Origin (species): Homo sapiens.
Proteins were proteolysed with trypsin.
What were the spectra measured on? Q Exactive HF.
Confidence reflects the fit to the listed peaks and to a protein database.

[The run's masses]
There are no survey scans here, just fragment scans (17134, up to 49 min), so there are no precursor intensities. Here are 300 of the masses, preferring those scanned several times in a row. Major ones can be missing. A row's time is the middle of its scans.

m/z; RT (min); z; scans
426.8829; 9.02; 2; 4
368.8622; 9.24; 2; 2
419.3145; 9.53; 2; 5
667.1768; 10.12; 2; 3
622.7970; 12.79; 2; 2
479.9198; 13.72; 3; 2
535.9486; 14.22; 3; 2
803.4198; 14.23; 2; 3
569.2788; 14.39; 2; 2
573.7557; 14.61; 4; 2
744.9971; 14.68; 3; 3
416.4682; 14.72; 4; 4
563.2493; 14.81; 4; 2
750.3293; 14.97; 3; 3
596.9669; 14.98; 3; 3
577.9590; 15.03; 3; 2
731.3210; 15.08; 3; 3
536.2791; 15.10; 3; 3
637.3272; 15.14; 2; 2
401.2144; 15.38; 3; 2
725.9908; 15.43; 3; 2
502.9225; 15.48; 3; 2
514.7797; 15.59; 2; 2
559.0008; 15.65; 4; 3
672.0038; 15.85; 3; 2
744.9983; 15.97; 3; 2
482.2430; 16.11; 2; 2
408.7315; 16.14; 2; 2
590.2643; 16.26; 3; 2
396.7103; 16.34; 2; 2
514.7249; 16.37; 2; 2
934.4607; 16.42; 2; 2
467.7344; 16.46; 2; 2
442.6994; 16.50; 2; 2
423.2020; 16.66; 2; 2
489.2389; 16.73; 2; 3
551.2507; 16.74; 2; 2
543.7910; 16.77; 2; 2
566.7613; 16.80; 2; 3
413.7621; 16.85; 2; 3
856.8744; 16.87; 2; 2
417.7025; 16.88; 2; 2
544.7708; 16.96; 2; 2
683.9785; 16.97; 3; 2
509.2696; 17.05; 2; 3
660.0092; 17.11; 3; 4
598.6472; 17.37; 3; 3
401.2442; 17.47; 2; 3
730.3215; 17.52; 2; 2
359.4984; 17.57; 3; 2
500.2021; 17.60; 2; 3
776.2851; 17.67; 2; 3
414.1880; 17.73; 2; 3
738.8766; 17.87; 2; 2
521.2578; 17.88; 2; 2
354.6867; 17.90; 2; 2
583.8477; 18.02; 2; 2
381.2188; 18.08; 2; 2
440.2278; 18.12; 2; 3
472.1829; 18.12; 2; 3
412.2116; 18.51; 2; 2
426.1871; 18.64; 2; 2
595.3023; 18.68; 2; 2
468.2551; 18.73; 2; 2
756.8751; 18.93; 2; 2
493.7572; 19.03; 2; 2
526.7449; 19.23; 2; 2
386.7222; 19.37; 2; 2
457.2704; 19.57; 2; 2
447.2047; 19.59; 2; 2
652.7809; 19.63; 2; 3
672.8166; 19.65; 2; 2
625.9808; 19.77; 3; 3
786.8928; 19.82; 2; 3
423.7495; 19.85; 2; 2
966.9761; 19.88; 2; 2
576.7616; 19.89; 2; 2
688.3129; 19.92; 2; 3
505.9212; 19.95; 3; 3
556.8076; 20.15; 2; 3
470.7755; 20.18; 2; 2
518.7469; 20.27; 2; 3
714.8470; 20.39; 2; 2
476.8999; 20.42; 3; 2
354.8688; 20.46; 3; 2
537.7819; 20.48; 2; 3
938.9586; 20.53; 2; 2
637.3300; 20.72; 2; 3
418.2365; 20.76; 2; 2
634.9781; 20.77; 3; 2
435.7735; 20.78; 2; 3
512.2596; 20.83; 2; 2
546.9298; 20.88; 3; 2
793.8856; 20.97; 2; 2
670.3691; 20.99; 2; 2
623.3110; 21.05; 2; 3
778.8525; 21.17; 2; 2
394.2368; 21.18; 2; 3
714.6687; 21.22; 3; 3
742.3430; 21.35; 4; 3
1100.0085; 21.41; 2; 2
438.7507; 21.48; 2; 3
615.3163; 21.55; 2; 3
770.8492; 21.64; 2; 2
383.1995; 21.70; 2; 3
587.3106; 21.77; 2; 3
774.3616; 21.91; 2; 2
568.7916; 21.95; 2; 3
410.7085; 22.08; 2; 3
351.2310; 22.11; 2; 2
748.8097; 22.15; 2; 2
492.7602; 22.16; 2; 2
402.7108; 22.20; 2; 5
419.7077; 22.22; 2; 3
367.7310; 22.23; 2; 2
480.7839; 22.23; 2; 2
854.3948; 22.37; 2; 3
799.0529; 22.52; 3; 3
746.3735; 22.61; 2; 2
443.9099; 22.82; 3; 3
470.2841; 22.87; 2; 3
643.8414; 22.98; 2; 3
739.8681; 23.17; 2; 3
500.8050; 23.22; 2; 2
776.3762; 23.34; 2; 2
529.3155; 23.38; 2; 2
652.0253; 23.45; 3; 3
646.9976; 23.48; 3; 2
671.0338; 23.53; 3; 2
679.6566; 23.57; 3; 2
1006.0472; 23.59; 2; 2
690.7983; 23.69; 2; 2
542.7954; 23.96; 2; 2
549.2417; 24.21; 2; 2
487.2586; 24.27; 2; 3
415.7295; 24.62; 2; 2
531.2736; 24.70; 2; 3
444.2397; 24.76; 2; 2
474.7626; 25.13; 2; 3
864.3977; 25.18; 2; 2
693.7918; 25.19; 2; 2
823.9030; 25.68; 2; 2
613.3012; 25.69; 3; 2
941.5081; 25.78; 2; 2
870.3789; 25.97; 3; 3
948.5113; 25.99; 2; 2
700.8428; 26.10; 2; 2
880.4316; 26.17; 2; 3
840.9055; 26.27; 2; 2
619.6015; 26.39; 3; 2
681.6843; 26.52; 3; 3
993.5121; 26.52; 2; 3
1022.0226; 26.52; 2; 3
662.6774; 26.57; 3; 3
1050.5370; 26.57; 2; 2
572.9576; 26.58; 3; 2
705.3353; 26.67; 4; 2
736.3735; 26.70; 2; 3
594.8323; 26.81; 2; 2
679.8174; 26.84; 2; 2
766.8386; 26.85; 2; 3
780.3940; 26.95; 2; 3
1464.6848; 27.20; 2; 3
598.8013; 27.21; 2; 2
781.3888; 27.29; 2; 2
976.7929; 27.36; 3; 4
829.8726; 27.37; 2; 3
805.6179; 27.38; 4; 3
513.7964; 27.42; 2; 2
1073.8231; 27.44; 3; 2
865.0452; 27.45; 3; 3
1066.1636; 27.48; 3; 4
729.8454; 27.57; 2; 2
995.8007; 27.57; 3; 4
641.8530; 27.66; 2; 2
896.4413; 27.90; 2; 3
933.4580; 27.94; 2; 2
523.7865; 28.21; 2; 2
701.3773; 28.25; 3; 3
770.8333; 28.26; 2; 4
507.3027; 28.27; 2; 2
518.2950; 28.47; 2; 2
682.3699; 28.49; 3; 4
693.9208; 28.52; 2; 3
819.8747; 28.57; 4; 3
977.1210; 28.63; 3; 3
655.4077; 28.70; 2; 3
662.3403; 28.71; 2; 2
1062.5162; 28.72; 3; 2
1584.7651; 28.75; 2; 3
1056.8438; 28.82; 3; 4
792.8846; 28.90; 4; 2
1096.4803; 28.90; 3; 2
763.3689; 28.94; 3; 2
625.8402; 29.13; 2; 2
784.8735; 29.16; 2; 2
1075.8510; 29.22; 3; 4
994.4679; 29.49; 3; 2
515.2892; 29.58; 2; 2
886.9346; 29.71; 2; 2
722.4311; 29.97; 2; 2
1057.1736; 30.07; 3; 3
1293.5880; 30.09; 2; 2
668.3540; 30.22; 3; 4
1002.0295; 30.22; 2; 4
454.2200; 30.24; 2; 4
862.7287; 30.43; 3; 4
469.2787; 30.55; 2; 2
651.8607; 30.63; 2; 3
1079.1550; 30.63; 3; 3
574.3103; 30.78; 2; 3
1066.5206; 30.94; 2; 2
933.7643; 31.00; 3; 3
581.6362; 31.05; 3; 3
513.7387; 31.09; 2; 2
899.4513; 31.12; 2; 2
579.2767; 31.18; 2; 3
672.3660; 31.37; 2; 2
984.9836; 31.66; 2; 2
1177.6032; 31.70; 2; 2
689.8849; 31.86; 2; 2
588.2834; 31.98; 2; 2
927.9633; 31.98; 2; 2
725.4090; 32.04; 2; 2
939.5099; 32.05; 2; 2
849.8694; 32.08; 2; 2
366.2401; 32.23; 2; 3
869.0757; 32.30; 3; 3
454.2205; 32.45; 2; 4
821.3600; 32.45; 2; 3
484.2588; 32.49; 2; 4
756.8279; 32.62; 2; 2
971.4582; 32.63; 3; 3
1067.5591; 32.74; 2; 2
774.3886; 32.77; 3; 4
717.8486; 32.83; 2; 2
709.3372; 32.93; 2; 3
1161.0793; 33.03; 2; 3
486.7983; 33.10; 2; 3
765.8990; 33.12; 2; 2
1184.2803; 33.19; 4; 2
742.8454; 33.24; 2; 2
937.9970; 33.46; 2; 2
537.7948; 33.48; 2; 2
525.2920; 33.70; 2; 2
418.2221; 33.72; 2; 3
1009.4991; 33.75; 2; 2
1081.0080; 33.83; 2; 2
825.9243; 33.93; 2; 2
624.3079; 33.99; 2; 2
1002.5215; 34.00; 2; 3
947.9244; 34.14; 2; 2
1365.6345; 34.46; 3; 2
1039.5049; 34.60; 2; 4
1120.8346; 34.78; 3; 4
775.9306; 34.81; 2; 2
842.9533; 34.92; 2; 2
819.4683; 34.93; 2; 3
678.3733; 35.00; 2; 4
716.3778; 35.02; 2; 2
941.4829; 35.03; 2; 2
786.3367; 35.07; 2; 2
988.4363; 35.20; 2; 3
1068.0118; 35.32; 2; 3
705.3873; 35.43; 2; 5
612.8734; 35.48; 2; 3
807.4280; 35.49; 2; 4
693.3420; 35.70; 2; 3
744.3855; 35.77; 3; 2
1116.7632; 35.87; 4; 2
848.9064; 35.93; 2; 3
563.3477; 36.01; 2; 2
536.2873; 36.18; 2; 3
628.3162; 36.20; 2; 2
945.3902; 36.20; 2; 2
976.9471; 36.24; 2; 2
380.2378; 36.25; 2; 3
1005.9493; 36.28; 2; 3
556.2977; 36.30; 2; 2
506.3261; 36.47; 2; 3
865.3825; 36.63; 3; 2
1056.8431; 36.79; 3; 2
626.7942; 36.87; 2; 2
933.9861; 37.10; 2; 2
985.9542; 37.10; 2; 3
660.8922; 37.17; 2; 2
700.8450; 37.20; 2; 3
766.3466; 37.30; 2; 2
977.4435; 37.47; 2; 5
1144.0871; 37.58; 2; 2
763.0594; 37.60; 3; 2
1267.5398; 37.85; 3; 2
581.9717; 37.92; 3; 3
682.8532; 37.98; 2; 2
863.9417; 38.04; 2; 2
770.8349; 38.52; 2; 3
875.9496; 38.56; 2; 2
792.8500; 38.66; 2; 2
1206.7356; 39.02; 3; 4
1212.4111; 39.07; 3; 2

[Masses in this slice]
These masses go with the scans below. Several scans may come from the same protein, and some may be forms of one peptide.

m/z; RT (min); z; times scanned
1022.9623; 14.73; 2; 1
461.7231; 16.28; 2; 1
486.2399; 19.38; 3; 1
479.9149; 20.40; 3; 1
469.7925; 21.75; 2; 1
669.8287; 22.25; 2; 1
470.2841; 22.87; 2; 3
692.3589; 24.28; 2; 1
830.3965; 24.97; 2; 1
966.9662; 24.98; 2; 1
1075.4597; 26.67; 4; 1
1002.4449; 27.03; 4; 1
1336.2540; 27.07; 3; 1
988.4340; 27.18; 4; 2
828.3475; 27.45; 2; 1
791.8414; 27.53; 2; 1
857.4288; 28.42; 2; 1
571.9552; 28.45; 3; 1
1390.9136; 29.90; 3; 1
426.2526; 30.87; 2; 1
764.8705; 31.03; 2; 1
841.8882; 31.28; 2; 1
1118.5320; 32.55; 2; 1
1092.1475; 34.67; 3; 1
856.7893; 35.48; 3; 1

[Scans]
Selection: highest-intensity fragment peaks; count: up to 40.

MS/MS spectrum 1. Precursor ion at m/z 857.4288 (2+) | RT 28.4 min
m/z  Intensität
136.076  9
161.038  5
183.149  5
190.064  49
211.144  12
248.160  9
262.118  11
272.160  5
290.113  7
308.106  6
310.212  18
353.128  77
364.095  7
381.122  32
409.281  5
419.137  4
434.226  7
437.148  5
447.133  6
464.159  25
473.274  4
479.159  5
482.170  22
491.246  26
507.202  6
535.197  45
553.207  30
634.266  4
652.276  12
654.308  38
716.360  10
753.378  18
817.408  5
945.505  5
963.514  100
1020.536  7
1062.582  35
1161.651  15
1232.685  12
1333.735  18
Call: (cam)-C(cam)YTAVVPLVYGGETK (prob. 45%) or another sequence or form (prob. 55%)
Protein: Immunoglobulin J chain (JCHAIN, P01591), if the peptide is right
Peaks accounted for: 136.08 imm. Y, 183.15 int. PL-CO, 190.06 a1+, 211.14 int. PL, 248.16 y2+, 272.16 int. TAV, 310.21 int. VPL, 353.13 a2+, 381.12 b2+, 409.28 int. VVPL, 434.23 y4+, 464.16 b3-H2O+, 473.27 int. PLVY, 482.17 b3+, 491.25 y5+, 535.20 b4-H2O+, 553.21 b4+, 634.27 b5-H2O+, 652.28 b5+, 654.31 y6+, 753.38 y7+, 945.51 y9-H2O+, 963.51 y9+, 1062.58 y10+, 1161.65 y11+, 1232.69 y12+, 1333.74 y13+

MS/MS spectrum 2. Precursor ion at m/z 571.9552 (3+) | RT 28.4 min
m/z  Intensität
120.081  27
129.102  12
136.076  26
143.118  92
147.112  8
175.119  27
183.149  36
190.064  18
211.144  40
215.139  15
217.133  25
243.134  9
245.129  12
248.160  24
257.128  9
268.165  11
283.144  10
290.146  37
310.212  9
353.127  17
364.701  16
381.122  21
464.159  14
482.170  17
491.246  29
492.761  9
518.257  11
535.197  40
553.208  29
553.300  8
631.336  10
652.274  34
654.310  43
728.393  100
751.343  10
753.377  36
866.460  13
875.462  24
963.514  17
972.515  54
Call: (cam)-C(cam)YTAVVPLVYGGETK (prob. 75%) or another sequence or form (prob. 25%)
Protein: Immunoglobulin J chain (JCHAIN, P01591), if the peptide is right
Peaks accounted for: 129.10 y1-H2O+, 136.08 imm. Y, 147.11 y1+, 190.06 a1+, 248.16 y2+, 310.21 int. VPL, 353.13 a2+, 381.12 b2+, 464.16 b3-H2O+, 482.17 b3+, 491.25 y5+, 535.20 b4-H2O+, 553.21 b4+, 652.27 b5+, 654.31 y6+, 751.34 b6+, 753.38 y7+, 866.46 y8+, 963.51 y9+

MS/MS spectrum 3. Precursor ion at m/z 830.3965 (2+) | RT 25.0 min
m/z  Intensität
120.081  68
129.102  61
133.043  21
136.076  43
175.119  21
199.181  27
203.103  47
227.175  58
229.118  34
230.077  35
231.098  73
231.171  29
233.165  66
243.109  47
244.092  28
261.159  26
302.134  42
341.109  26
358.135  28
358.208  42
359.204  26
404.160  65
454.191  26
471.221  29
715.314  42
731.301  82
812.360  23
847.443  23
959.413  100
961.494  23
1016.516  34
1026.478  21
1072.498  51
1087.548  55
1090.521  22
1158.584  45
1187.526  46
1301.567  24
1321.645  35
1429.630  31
Call: KC(cam)DPTEVELDNQIV (prob. 99%)
Protein: Immunoglobulin J chain (JCHAIN, P01591)
Peaks accounted for: 133.04 imm. C(cam), 231.17 y2+, 358.14 int. DNQ, 404.16 b3+, 471.22 int. LDNQ, 715.31 b12++, 731.30 b6+, 812.36 b7-H2O+, 959.41 b8+, 1072.50 b9+, 1187.53 b10+, 1301.57 b11+, 1429.63 b12+

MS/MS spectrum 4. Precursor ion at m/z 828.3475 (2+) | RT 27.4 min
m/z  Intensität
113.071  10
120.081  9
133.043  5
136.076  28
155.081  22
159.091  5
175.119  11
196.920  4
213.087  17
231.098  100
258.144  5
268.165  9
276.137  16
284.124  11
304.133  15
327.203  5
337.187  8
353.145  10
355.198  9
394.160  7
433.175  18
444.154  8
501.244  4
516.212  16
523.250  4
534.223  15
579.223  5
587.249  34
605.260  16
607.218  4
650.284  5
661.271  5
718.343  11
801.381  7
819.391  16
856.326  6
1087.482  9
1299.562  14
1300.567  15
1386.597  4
Call: (cam)-M(ox)VETALTPDAC(cam)YPD (prob. 75%) or another sequence or form (prob. 25%)
Protein: Immunoglobulin J chain (JCHAIN, P01591), if the peptide is right
Peaks accounted for: 133.04 imm. C(cam), 136.08 imm. Y, 213.09 y2-H2O+, 231.10 y2+, 276.14 a2+, 284.12 int. PDA, 304.13 b2+, 394.16 y3+, 433.18 b3+, 444.15 int. PDAC(cam), 516.21 b4-H2O+, 534.22 b4+, 587.25 b5-H2O+, 605.26 b5+, 607.22 y5-H2O+, 718.34 b6+, 801.38 b7-H2O+, 819.39 b7+

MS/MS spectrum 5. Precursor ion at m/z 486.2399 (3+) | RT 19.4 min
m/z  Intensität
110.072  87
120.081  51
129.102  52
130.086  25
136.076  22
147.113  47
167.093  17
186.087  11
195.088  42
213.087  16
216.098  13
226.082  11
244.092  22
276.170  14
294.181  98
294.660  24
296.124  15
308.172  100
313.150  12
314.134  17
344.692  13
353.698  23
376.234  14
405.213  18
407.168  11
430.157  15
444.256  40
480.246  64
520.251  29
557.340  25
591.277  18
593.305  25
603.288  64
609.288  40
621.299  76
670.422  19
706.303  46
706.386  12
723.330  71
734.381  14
Call: LGHPDTLNQ(deam)GEFK (prob. 98%)
Protein: Protein S100-A9 (S100A9, P06702)
Peaks accounted for: 110.07 imm. H, 120.08 imm. F, 129.10 y1-H2O+, 130.09 y1-NH3+, 147.11 y1+, 167.09 int. GH-CO, 195.09 int. GH, 213.09 int. PD, 216.10 int. NQ(deam)-CO, 244.09 int. NQ(deam), 276.17 y2-H2O+, 294.18 y2+, 296.12 int. PDT-H2O, 308.17 b3+, 314.13 int. PDT, 405.21 y3-H2O+, 407.17 int. GHPD, 430.16 int. NQ(deam)GE, 480.25 y4+, 520.25 b5+, 591.28 y5-H2O+, 593.31 a6+, 603.29 b6-H2O+, 609.29 y5+, 621.30 b6+, 706.30 y6-NH3+, 706.39 a7+, 723.33 y6+, 734.38 b7+

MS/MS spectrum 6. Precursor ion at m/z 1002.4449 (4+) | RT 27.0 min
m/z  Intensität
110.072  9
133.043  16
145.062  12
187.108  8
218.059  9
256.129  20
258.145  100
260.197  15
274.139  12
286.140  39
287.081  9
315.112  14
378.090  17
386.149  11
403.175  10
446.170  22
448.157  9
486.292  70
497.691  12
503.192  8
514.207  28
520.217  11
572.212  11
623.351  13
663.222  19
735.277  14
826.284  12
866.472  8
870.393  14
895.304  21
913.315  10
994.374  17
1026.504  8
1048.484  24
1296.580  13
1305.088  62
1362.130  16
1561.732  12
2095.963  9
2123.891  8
Call: (cam)-DLC(cam)GC(cam)YSVSSVLPGC(cam)AQPWNHGETFTC(cam)TAAHPELK (prob. 40%) or another sequence or form (prob. 60%)
Protein: Immunoglobulin alpha-2 heavy chain (P0DOX2) (or a close relative), if the peptide is right
Peaks accounted for: 110.07 imm. H, 133.04 imm. C(cam), 145.06 a1+, 187.11 int. SV, 218.06 int. C(cam)G, 256.13 int. SVS-H2O, 258.15 a2+, 260.20 y2+, 274.14 int. SVS, 286.14 b2+, 315.11 int. PGC(cam), 378.09 int. C(cam)GC(cam), 386.15 int. PGC(cam)A, 446.17 b3+, 486.29 y4+, 503.19 b4+, 514.21 int. PGC(cam)AQ, 623.35 y5+, 663.22 b5+, 826.28 b6+, 866.47 y8+, 870.39 y23+++, 895.30 b7-H2O+, 913.32 b7+, 994.37 b8-H2O+, 1026.50 y9+, 1048.48 y18++, 1296.58 y23-NH3++, 1305.09 y23++, 1561.73 y14+, 2095.96 y18+

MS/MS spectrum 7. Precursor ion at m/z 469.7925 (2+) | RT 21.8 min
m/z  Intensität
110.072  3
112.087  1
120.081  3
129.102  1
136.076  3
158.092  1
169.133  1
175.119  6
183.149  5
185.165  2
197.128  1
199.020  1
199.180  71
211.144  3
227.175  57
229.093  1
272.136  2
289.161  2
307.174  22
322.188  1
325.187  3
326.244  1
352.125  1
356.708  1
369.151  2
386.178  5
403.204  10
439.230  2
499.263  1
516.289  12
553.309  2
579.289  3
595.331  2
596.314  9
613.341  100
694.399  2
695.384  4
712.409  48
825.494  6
Call: IIVPLNNR (prob. 99%)
Protein: Immunoglobulin J chain (JCHAIN, P01591)
Peaks accounted for: 112.09 imm. R-NH3, 158.09 y1-NH3+, 169.13 int. VP-CO, 175.12 y1+, 183.15 int. PL-CO, 197.13 int. VP, 199.18 a2+, 211.14 int. PL, 227.18 b2+, 229.09 int. NN, 272.14 y2-NH3+, 289.16 y2+, 307.17 y5++, 325.19 int. PLN, 326.24 b3+, 356.71 y6++, 386.18 y3-NH3+, 403.20 y3+, 439.23 int. PLNN, 499.26 y4-NH3+, 516.29 y4+, 596.31 y5-NH3+, 613.34 y5+, 695.38 y6-NH3+, 712.41 y6+, 825.49 y7+

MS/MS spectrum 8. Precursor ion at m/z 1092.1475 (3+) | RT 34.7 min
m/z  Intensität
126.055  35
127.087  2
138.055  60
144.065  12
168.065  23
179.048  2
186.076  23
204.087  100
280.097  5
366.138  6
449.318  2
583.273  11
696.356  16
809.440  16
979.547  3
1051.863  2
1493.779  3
Call: unknown

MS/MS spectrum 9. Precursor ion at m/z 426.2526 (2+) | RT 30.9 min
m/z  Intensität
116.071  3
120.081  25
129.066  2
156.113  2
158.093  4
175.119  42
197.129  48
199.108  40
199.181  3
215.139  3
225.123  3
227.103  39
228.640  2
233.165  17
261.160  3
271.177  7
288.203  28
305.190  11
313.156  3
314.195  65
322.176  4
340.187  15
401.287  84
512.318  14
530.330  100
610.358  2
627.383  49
Call: (pyro)-QLPELIR (prob. 98%)
Protein: Thymidine phosphorylase (TYMP, P19971) (or a close relative)
Peaks accounted for: 158.09 y1-NH3+, 175.12 y1+, 197.13 a2+, 199.11 int. PE-CO, 225.12 b2+, 227.10 int. PE, 271.18 y2-NH3+, 288.20 y2+, 305.19 y5-H2O++, 314.20 y5++, 322.18 b3+, 340.19 int. LPE, 401.29 y3+, 512.32 y4-H2O+, 530.33 y4+, 610.36 y5-NH3+, 627.38 y5+

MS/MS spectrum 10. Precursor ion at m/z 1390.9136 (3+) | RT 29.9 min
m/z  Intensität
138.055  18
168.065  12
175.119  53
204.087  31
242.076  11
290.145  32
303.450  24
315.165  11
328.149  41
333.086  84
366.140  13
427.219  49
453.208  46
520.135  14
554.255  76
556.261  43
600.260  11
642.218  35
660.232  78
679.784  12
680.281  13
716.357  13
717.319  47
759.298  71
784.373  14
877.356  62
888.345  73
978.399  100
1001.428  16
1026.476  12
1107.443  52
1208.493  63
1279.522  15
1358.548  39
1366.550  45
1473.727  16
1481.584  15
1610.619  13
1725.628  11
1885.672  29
Call: (cam)-C(cam)DPTEVELDNQIVTATQSNIC(cam)DEDSATETC(cam)YTYDR (prob. 75%) or another sequence or form (prob. 25%)
Protein: Immunoglobulin J chain (JCHAIN, P01591), if the peptide is right
Peaks accounted for: 175.12 y1+, 290.15 y2+, 315.17 int. SNI, 328.15 int. PTE, 333.09 b2+, 427.22 int. PTEV, 453.21 y3+, 520.14 int. C(cam)DED, 554.26 y4+, 556.26 int. PTEVE, 642.22 b5-H2O+, 660.23 b5+, 717.32 y5+, 759.30 b6+, 877.36 y6+, 888.35 b7+, 978.40 y7+, 1001.43 b8+, 1107.44 y8+, 1208.49 y9+, 1279.52 y10+, 1358.55 b11+, 1366.55 y11+, 1481.58 y12+, 1610.62 y13+, 1725.63 y14+, 1885.67 y15+

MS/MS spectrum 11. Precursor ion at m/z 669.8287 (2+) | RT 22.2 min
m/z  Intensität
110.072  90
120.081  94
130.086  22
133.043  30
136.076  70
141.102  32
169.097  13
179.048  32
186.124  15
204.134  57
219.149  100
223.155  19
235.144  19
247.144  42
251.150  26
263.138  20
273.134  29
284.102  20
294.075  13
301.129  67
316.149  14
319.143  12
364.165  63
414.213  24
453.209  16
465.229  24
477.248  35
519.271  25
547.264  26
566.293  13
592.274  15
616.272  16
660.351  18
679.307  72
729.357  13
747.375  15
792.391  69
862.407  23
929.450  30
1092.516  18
Call: no peptide assigned

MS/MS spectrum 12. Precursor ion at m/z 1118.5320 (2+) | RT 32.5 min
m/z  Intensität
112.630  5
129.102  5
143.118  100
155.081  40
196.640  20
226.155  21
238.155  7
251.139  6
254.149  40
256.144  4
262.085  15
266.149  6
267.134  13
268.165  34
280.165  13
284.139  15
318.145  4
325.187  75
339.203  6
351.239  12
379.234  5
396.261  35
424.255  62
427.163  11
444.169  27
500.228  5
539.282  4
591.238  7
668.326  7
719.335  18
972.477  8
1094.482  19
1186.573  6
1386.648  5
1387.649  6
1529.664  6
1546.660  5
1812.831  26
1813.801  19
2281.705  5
Call: (cam)-IPGVPWC(cam)FKPLQEAEC(cam)TF (prob. 40%) or another sequence or form (prob. 60%)
Protein: Trefoil factor 3 (TFF3, Q07654), if the peptide is right
Peaks accounted for: 143.12 a1+, 155.08 int. PG, 226.16 int. KP, 254.15 int. PGV, 256.14 int. PW-CO, 262.09 int. C(cam)T, 267.13 y2+, 268.17 b2+, 284.14 int. PW, 325.19 b3+, 339.20 int. PLQ, 396.26 a4+, 424.26 b4+, 427.16 y3+, 444.17 int. PWC(cam), 539.28 int. PLQEA, 591.24 int. PWC(cam)F, 668.33 int. PLQEAE, 719.34 int. PWC(cam)FK, 1094.48 y9+, 1529.66 y12+

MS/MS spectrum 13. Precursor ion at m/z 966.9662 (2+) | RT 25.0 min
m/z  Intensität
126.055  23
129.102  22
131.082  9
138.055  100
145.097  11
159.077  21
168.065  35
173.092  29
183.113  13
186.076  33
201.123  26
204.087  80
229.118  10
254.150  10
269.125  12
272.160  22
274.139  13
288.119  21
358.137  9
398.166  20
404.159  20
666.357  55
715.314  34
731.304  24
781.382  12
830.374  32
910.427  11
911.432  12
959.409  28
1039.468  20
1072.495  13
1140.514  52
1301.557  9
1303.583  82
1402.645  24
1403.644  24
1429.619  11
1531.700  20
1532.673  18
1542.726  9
Against scan 3, this peptide measures about 273.14 Da heavier. The peaks in common include scan 3's b3+, b6+, b8+, b9+, b11+, b12+ and b12++.
Call: KC(cam)DPTEVELDNQIVTAT (prob. 99%)
Protein: Immunoglobulin J chain (JCHAIN, P01591)
Peaks accounted for: 173.09 y2-H2O+, 254.15 int. VTA-H2O, 272.16 int. VTA, 274.14 y3-H2O+, 358.14 int. DNQ, 404.16 b3+, 715.31 b12++, 731.30 b6+, 830.37 b7+, 959.41 b8+, 1072.50 b9+, 1301.56 b11+, 1429.62 b12+, 1542.73 b13+

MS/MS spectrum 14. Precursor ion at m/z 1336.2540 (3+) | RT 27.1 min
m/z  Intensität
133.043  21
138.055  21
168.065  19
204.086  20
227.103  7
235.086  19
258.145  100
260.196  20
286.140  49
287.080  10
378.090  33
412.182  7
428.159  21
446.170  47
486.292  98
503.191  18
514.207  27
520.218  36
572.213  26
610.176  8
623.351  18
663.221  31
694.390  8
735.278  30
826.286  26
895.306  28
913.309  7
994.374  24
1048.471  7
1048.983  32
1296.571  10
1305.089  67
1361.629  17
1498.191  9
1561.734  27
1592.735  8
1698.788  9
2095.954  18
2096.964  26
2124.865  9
Call: (cam)-DLC(cam)GC(cam)YSVSSVLPGC(cam)AQPWNHGETFTC(cam)TAAHPELK (prob. 40%) or another sequence or form (prob. 60%)
Protein: Immunoglobulin alpha-2 heavy chain (P0DOX2) (or a close relative), if the peptide is right
Peaks accounted for: 133.04 imm. C(cam), 227.10 int. PE, 258.15 a2+, 260.20 y2+, 286.14 b2+, 378.09 int. C(cam)GC(cam), 428.16 b3-H2O+, 446.17 b3+, 486.29 y4+, 503.19 b4+, 514.21 int. PGC(cam)AQ, 623.35 y5+, 663.22 b5+, 694.39 y6+, 826.29 b6+, 895.31 b7-H2O+, 913.31 b7+, 994.37 b8-H2O+, 1296.57 y23-NH3++, 1305.09 y23++, 1361.63 y24++, 1498.19 y27++, 1561.73 y14+, 1698.79 y15+, 2095.95 y18+, 2096.96 y18+ M+1

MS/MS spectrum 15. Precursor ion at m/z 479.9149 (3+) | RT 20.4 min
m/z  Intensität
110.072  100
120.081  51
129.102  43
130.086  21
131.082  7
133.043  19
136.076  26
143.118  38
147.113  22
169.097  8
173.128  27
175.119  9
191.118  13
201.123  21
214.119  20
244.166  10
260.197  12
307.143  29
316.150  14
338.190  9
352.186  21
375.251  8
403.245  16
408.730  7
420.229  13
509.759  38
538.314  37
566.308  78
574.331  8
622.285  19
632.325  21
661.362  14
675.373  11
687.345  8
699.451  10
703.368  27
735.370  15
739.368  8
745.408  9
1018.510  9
Call: RFVYHLSDLC(cam)K (prob. 99%)
Protein: Immunoglobulin J chain (JCHAIN, P01591)
Peaks accounted for: 110.07 imm. H, 120.08 imm. F, 129.10 y1-H2O+, 130.09 y1-NH3+, 133.04 imm. C(cam), 136.08 imm. Y, 147.11 y1+, 173.13 int. LS-CO, 201.12 int. LS, 307.14 y2+, 316.15 int. LSD, 352.19 b5++, 375.25 a3+, 403.25 b3+, 408.73 b6++, 420.23 y3+, 509.76 b8++, 538.31 a4+, 566.31 b4+, 622.29 y5+, 675.37 a5+, 703.37 b5+, 735.37 y6+, 1018.51 b8+

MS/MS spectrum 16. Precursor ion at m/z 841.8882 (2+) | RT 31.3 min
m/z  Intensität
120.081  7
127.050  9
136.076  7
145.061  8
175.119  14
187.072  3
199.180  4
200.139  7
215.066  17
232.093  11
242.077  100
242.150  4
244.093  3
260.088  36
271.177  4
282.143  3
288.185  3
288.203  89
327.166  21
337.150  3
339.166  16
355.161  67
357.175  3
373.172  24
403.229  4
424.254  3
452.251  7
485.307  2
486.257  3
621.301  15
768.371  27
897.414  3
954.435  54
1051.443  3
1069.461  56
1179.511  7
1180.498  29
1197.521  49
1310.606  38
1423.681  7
Call: (cam)-DSLLQDGEFSMDLR (prob. 60%) or D(cam)SLLQDGEFSMDLR (prob. 10%) or another sequence or form (prob. 30%)
Too few site-determining ions to place the modification firmly.
Protein: Profilin-1 (PFN1, P07737), if the peptide is right
Peaks accounted for (first sequence): 120.08 imm. F, 145.06 a1+, 175.12 y1+, 187.07 int. GE, 232.09 a2+, 242.08 b2-H2O+, 242.15 int. LQ, 244.09 int. QD, 260.09 b2+, 271.18 y2-NH3+, 288.20 y2+, 355.16 b3-H2O+, 357.18 int. LQD, 373.17 b3+, 403.23 y3+, 486.26 b4+, 621.30 y5+, 768.37 y6+, 897.41 y7+, 954.44 y8+, 1051.44 y9-H2O+, 1069.46 y9+, 1179.51 y10-H2O+, 1180.50 y10-NH3+, 1197.52 y10+, 1310.61 y11+, 1423.68 y12+

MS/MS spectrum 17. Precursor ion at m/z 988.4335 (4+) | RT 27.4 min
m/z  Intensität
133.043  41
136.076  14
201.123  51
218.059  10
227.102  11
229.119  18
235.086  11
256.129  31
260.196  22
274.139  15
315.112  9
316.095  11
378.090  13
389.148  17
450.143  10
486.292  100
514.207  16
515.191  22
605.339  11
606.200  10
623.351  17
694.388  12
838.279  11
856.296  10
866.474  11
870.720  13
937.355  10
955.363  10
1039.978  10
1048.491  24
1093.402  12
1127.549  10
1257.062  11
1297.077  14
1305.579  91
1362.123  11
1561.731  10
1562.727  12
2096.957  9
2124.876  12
Call: DLC(cam)GC(cam)YSVSSVLPGC(cam)AQ(deam)PWNHGETFTC(cam)TAAHPELK (prob. 80%) or DLC(cam)GC(cam)YSVSSVLPGC(cam)AQPWN(deam)HGETFTC(cam)TAAHPELK (prob. 5%) or another sequence or form (prob. 15%)
Too few site-determining ions to place the modification firmly.
Protein: Immunoglobulin alpha-2 heavy chain (P0DOX2) (or a close relative)
Peaks accounted for (first sequence): 133.04 imm. C(cam), 136.08 imm. Y, 201.12 a2+, 218.06 int. C(cam)G, 227.10 int. Q(deam)P, 229.12 b2+, 256.13 int. SVS-H2O, 260.20 y2+, 274.14 int. SVS, 315.11 int. PGC(cam), 378.09 int. C(cam)GC(cam), 389.15 b3+, 486.29 y4+, 515.19 int. PGC(cam)AQ(deam), 605.34 y5-H2O+, 606.20 b5+, 623.35 y5+, 694.39 y6+, 838.28 b7-H2O+, 856.30 b7+, 866.47 y8+, 870.72 y23+++, 937.36 b8-H2O+, 955.36 b8+, 1039.98 y18-NH3++, 1048.49 y18++, 1127.55 y10+, 1257.06 y22++, 1305.58 y23++, 1362.12 y24++, 1561.73 y14+, 1562.73 y14+ M+1

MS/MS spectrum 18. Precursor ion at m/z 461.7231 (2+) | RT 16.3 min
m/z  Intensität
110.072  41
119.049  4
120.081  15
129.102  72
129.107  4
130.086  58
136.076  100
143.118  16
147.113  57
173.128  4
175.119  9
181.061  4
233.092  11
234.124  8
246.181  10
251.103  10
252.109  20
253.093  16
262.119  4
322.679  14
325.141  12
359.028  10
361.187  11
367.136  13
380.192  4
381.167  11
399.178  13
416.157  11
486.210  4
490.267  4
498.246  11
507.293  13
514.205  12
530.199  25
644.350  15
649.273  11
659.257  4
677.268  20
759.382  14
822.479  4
Call: YDHNFVK (prob. 99%)
Protein: Dipeptidyl peptidase 1 (CTSC, P53634)
Peaks accounted for: 110.07 imm. H, 120.08 imm. F, 129.10 y1-H2O+, 130.09 y1-NH3+, 136.08 imm. Y, 147.11 y1+, 234.12 int. NF-CO, 246.18 y2+, 251.10 a2+, 252.11 int. HN, 253.09 int. DH, 262.12 int. NF, 322.68 y5++, 361.19 int. NFV, 367.14 int. DHN, 380.19 y6++, 399.18 int. HNF, 416.16 b3+, 490.27 y4-NH3+, 498.25 int. HNFV, 507.29 y4+, 514.21 int. DHNF, 530.20 b4+, 644.35 y5+, 649.27 a5+, 659.26 b5-H2O+, 677.27 b5+, 759.38 y6+

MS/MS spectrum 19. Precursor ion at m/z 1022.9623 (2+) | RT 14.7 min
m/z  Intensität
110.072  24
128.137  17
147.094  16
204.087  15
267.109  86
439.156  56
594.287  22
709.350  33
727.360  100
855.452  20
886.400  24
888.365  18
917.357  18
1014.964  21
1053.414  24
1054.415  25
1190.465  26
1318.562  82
Call: HEGDEGPGHHHKPGLGEGTP (prob. 90%)
Protein: Protein S100-A9 (S100A9, P06702)
Peaks accounted for: 110.07 imm. H, 267.11 b2+, 439.16 b4+, 709.35 y8-H2O+, 727.36 y8+, 855.45 y9+, 886.40 b17++, 1053.41 b10+, 1054.42 b10+ M+1, 1190.47 b11+, 1318.56 b12+

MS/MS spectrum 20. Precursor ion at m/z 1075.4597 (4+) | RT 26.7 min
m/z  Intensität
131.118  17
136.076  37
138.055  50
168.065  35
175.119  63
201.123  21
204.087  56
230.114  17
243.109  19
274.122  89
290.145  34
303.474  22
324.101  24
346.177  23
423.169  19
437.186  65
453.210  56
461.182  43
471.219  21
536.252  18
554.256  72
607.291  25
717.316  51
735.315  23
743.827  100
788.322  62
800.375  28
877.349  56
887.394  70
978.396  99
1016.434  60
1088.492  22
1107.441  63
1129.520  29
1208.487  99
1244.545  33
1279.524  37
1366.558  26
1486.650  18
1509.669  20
Call: (cam)-KC(cam)DPTEVELDNQIVTATQSNIC(cam)DEDSATETC(cam)YTYDR (prob. 50%) or KC(cam)D(cam)PTEVELDNQIVTATQSNIC(cam)DEDSATETC(cam)YTYDR (prob. 15%) or K(cam)C(cam)DPTEVELDNQIVTATQSNIC(cam)DEDSATETC(cam)YTYDR (prob. 5%) or another sequence or form (prob. 30%)
Too few site-determining ions to place the modification firmly.
Protein: Immunoglobulin J chain (JCHAIN, P01591), if the peptide is right
Peaks accounted for (first sequence): 136.08 imm. Y, 175.12 y1+, 201.12 int. VT, 230.11 int. TQ, 243.11 int. NQ, 274.12 int. IC(cam), 290.15 y2+, 324.10 int. C(cam)Y, 453.21 y3+, 461.18 b3+, 471.22 int. LDNQ, 554.26 y4+, 717.32 y5+, 735.32 b12-NH3++, 743.83 b12++, 788.32 b6+, 800.38 b13++, 877.35 y6+, 887.39 b7+, 978.40 y7+, 1016.43 b8+, 1107.44 y8+, 1129.52 b9+, 1208.49 y9+, 1244.55 b10+, 1279.52 y10+, 1366.56 y11+, 1486.65 b12+

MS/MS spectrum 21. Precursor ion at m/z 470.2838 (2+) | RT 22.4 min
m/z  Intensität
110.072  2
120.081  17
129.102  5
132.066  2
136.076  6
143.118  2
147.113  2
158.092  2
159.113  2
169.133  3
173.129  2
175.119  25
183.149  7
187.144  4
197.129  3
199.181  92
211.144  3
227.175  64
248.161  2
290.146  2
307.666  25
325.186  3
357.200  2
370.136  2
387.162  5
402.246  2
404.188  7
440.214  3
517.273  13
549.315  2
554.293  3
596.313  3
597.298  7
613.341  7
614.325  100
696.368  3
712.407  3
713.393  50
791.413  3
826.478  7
Compared with scan 7, the neutral mass is about 0.98 Da heavier. Shared peaks include scan 7's b2+ and y1+. Shifted by that mass, divided by the ion's charge: scan 7's y2+ to 290.15, y3+ to 404.19, y4+ to 517.27, y5+ to 614.33, y5++ to 307.67.
Call: IIVPLNN(deam)R (prob. 99%)
Protein: Immunoglobulin J chain (JCHAIN, P01591)
Peaks accounted for: 158.09 y1-NH3+, 169.13 int. VP-CO, 175.12 y1+, 183.15 int. PL-CO, 197.13 int. VP, 199.18 a2+, 211.14 int. PL, 227.18 b2+, 290.15 y2+, 307.67 y5++, 325.19 int. PLN, 357.20 y6++, 387.16 y3-NH3+, 404.19 y3+, 440.21 int. PLNN(deam), 517.27 y4+, 597.30 y5-NH3+, 614.33 y5+, 696.37 y6-NH3+, 713.39 y6+, 826.48 y7+

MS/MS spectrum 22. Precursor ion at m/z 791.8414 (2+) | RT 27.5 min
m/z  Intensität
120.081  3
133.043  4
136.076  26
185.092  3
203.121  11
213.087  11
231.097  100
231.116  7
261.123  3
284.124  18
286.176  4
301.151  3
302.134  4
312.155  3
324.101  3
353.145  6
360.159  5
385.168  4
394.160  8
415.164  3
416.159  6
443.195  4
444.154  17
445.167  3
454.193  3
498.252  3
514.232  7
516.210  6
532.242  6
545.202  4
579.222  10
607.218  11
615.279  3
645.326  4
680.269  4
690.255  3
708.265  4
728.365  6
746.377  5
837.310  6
Call: MVETALTPDAC(cam)YPD (prob. 99%)
Protein: Immunoglobulin J chain (JCHAIN, P01591)
Peaks accounted for: 133.04 imm. C(cam), 136.08 imm. Y, 203.12 a2+, 213.09 y2-H2O+, 231.10 y2+, 231.12 b2+, 261.12 int. YP, 284.12 int. PDA, 286.18 int. TAL, 302.13 int. ETA, 324.10 int. C(cam)Y, 360.16 b3+, 394.16 y3+, 443.20 b4-H2O+, 444.15 int. PDAC(cam), 514.23 b5-H2O+, 532.24 b5+, 607.22 y5-H2O+, 645.33 b6+, 728.37 b7-H2O+, 746.38 b7+, 837.31 y7+

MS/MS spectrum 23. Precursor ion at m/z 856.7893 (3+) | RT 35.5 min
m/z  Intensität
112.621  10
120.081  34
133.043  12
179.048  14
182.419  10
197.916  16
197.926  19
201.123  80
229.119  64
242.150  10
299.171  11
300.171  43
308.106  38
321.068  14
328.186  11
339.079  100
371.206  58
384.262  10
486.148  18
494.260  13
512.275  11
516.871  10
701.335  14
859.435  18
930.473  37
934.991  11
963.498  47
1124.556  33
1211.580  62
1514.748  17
Call: DLVTTLGGALLW(kyn)LSGHAGTQAQGAAR (prob. 40%) or another sequence or form (prob. 60%)
Protein: Thymidine phosphorylase (TYMP, P19971), if the peptide is right
Peaks accounted for: 201.12 a2+, 229.12 b2+, 242.15 int. GAL, 299.17 int. LGGA, 300.17 y3-NH3+, 328.19 b3+, 512.28 b5-H2O+, 859.44 y9+, 930.47 y10+, 934.99 y19++, 963.50 y20++, 1124.56 y12+, 1211.58 y13+, 1514.75 y15+

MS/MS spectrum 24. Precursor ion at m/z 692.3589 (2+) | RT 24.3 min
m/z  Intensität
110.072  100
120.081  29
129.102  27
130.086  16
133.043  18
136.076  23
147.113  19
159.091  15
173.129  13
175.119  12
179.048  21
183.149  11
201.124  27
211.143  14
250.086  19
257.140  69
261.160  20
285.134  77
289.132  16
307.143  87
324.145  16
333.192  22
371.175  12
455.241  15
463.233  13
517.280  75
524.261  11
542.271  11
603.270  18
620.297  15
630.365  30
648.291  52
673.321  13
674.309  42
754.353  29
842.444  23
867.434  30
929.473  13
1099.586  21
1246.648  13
Call: HFGLSPDLPIC(cam)K (prob. 99%)
Protein: Complement factor H (CFH, P08603)
Peaks accounted for: 110.07 imm. H, 120.08 imm. F, 129.10 y1-H2O+, 130.09 y1-NH3+, 133.04 imm. C(cam), 147.11 y1+, 173.13 int. LS-CO, 183.15 int. LP-CO, 201.12 int. LS, 211.14 int. LP, 257.14 a2+, 285.13 b2+, 289.13 y2-H2O+, 307.14 y2+, 324.15 b3-H2O+, 371.18 int. PIC(cam), 455.24 b4+, 517.28 y4+, 524.26 b5-H2O+, 542.27 b5+, 630.37 y5+, 754.35 b7+, 842.44 y7+, 867.43 b8+, 929.47 y8+, 1099.59 y10+, 1246.65 y11+

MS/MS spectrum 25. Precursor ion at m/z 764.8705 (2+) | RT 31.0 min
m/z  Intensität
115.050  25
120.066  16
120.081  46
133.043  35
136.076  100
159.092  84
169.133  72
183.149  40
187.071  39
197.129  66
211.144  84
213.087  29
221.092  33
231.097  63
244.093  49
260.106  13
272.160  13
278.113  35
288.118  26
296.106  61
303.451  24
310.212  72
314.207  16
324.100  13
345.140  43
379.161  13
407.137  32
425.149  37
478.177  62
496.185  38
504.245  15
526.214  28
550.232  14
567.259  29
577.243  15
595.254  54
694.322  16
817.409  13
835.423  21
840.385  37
Call: C(cam)YTAVVPLVYGGET (prob. 99%)
Protein: Immunoglobulin J chain (JCHAIN, P01591)
Peaks accounted for: 115.05 int. GG, 120.07 y1+, 133.04 a1+, 136.08 imm. Y, 169.13 int. VP-CO, 183.15 int. PL-CO, 187.07 int. GE, 197.13 int. VP, 211.14 int. PL, 221.09 int. YG, 231.10 y2-H2O+, 244.09 int. GGE, 272.16 int. TAV, 278.11 int. YGG, 288.12 y3-H2O+, 296.11 a2+, 310.21 int. VPL, 324.10 b2+, 345.14 y4-H2O+, 407.14 b3-H2O+, 425.15 b3+, 478.18 b4-H2O+, 496.19 b4+, 526.21 y5+, 567.26 a5+, 577.24 b5-H2O+, 595.25 b5+, 694.32 b6+, 817.41 y8-H2O+, 835.42 y8+

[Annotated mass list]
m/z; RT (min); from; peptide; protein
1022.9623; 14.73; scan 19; HEGDEGPGHHHKPGLGEGTP; S100A9
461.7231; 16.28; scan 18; YDHNFVK; CTSC
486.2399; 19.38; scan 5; LGHPDTLNQ(deam)GEFK; S100A9
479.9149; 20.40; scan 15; RFVYHLSDLC(cam)K; JCHAIN
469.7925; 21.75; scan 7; IIVPLNNR; JCHAIN
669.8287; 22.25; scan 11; unknown; -
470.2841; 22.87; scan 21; IIVPLNN(deam)R; JCHAIN
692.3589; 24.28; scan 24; HFGLSPDLPIC(cam)K; CFH
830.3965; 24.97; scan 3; KC(cam)DPTEVELDNQIV; JCHAIN
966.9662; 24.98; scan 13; KC(cam)DPTEVELDNQIVTAT; JCHAIN
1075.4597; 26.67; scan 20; (cam)-KC(cam)DPTEVELDNQIVTATQSNIC(cam)DEDSATETC(cam)YTYDR (uncertain); JCHAIN, if the peptide is right
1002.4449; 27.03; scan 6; (cam)-DLC(cam)GC(cam)YSVSSVLPGC(cam)AQPWNHGETFTC(cam)TAAHPELK (only a guess); Immunoglobulin alpha-2 heavy chain (P0DOX2) (or a close relative), if the peptide is right
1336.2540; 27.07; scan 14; (cam)-DLC(cam)GC(cam)YSVSSVLPGC(cam)AQPWNHGETFTC(cam)TAAHPELK (only a guess); Immunoglobulin alpha-2 heavy chain (P0DOX2) (or a close relative), if the peptide is right
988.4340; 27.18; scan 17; DLC(cam)GC(cam)YSVSSVLPGC(cam)AQ(deam)PWNHGETFTC(cam)TAAHPELK (site uncertain); Immunoglobulin alpha-2 heavy chain (P0DOX2) (or a close relative)
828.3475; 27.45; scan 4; (cam)-M(ox)VETALTPDAC(cam)YPD (uncertain); JCHAIN, if the peptide is right
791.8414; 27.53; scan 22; MVETALTPDAC(cam)YPD; JCHAIN
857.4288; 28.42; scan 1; (cam)-C(cam)YTAVVPLVYGGETK (only a guess); JCHAIN, if the peptide is right
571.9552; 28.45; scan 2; (cam)-C(cam)YTAVVPLVYGGETK (uncertain); JCHAIN, if the peptide is right
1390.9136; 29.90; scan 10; (cam)-C(cam)DPTEVELDNQIVTATQSNIC(cam)DEDSATETC(cam)YTYDR (uncertain); JCHAIN, if the peptide is right
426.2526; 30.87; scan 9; (pyro)-QLPELIR; TYMP (or a close relative)
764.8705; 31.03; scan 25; C(cam)YTAVVPLVYGGET; JCHAIN
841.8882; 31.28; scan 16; (cam)-DSLLQDGEFSMDLR (uncertain); PFN1, if the peptide is right
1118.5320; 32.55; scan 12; (cam)-IPGVPWC(cam)FKPLQEAEC(cam)TF (only a guess); TFF3, if the peptide is right
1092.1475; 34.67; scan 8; unknown; -
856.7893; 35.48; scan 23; DLVTTLGGALLW(kyn)LSGHAGTQAQGAAR (only a guess); TYMP, if the peptide is right

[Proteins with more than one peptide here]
- Scans 3, 7, 13, 15, 21, 22 and 25: 6 peptides of Immunoglobulin J chain (JCHAIN, P01591). These scans cover residues 62-69, 82-109, 131-144 and 146-159 of its 159 residues. Scans 1, 2, 4, 10 and 20 may belong here too.
- Scans 5 and 19: 2 peptides of Protein S100-A9 (S100A9, P06702). These scans cover residues 26-38 and 95-114 of its 114 residues.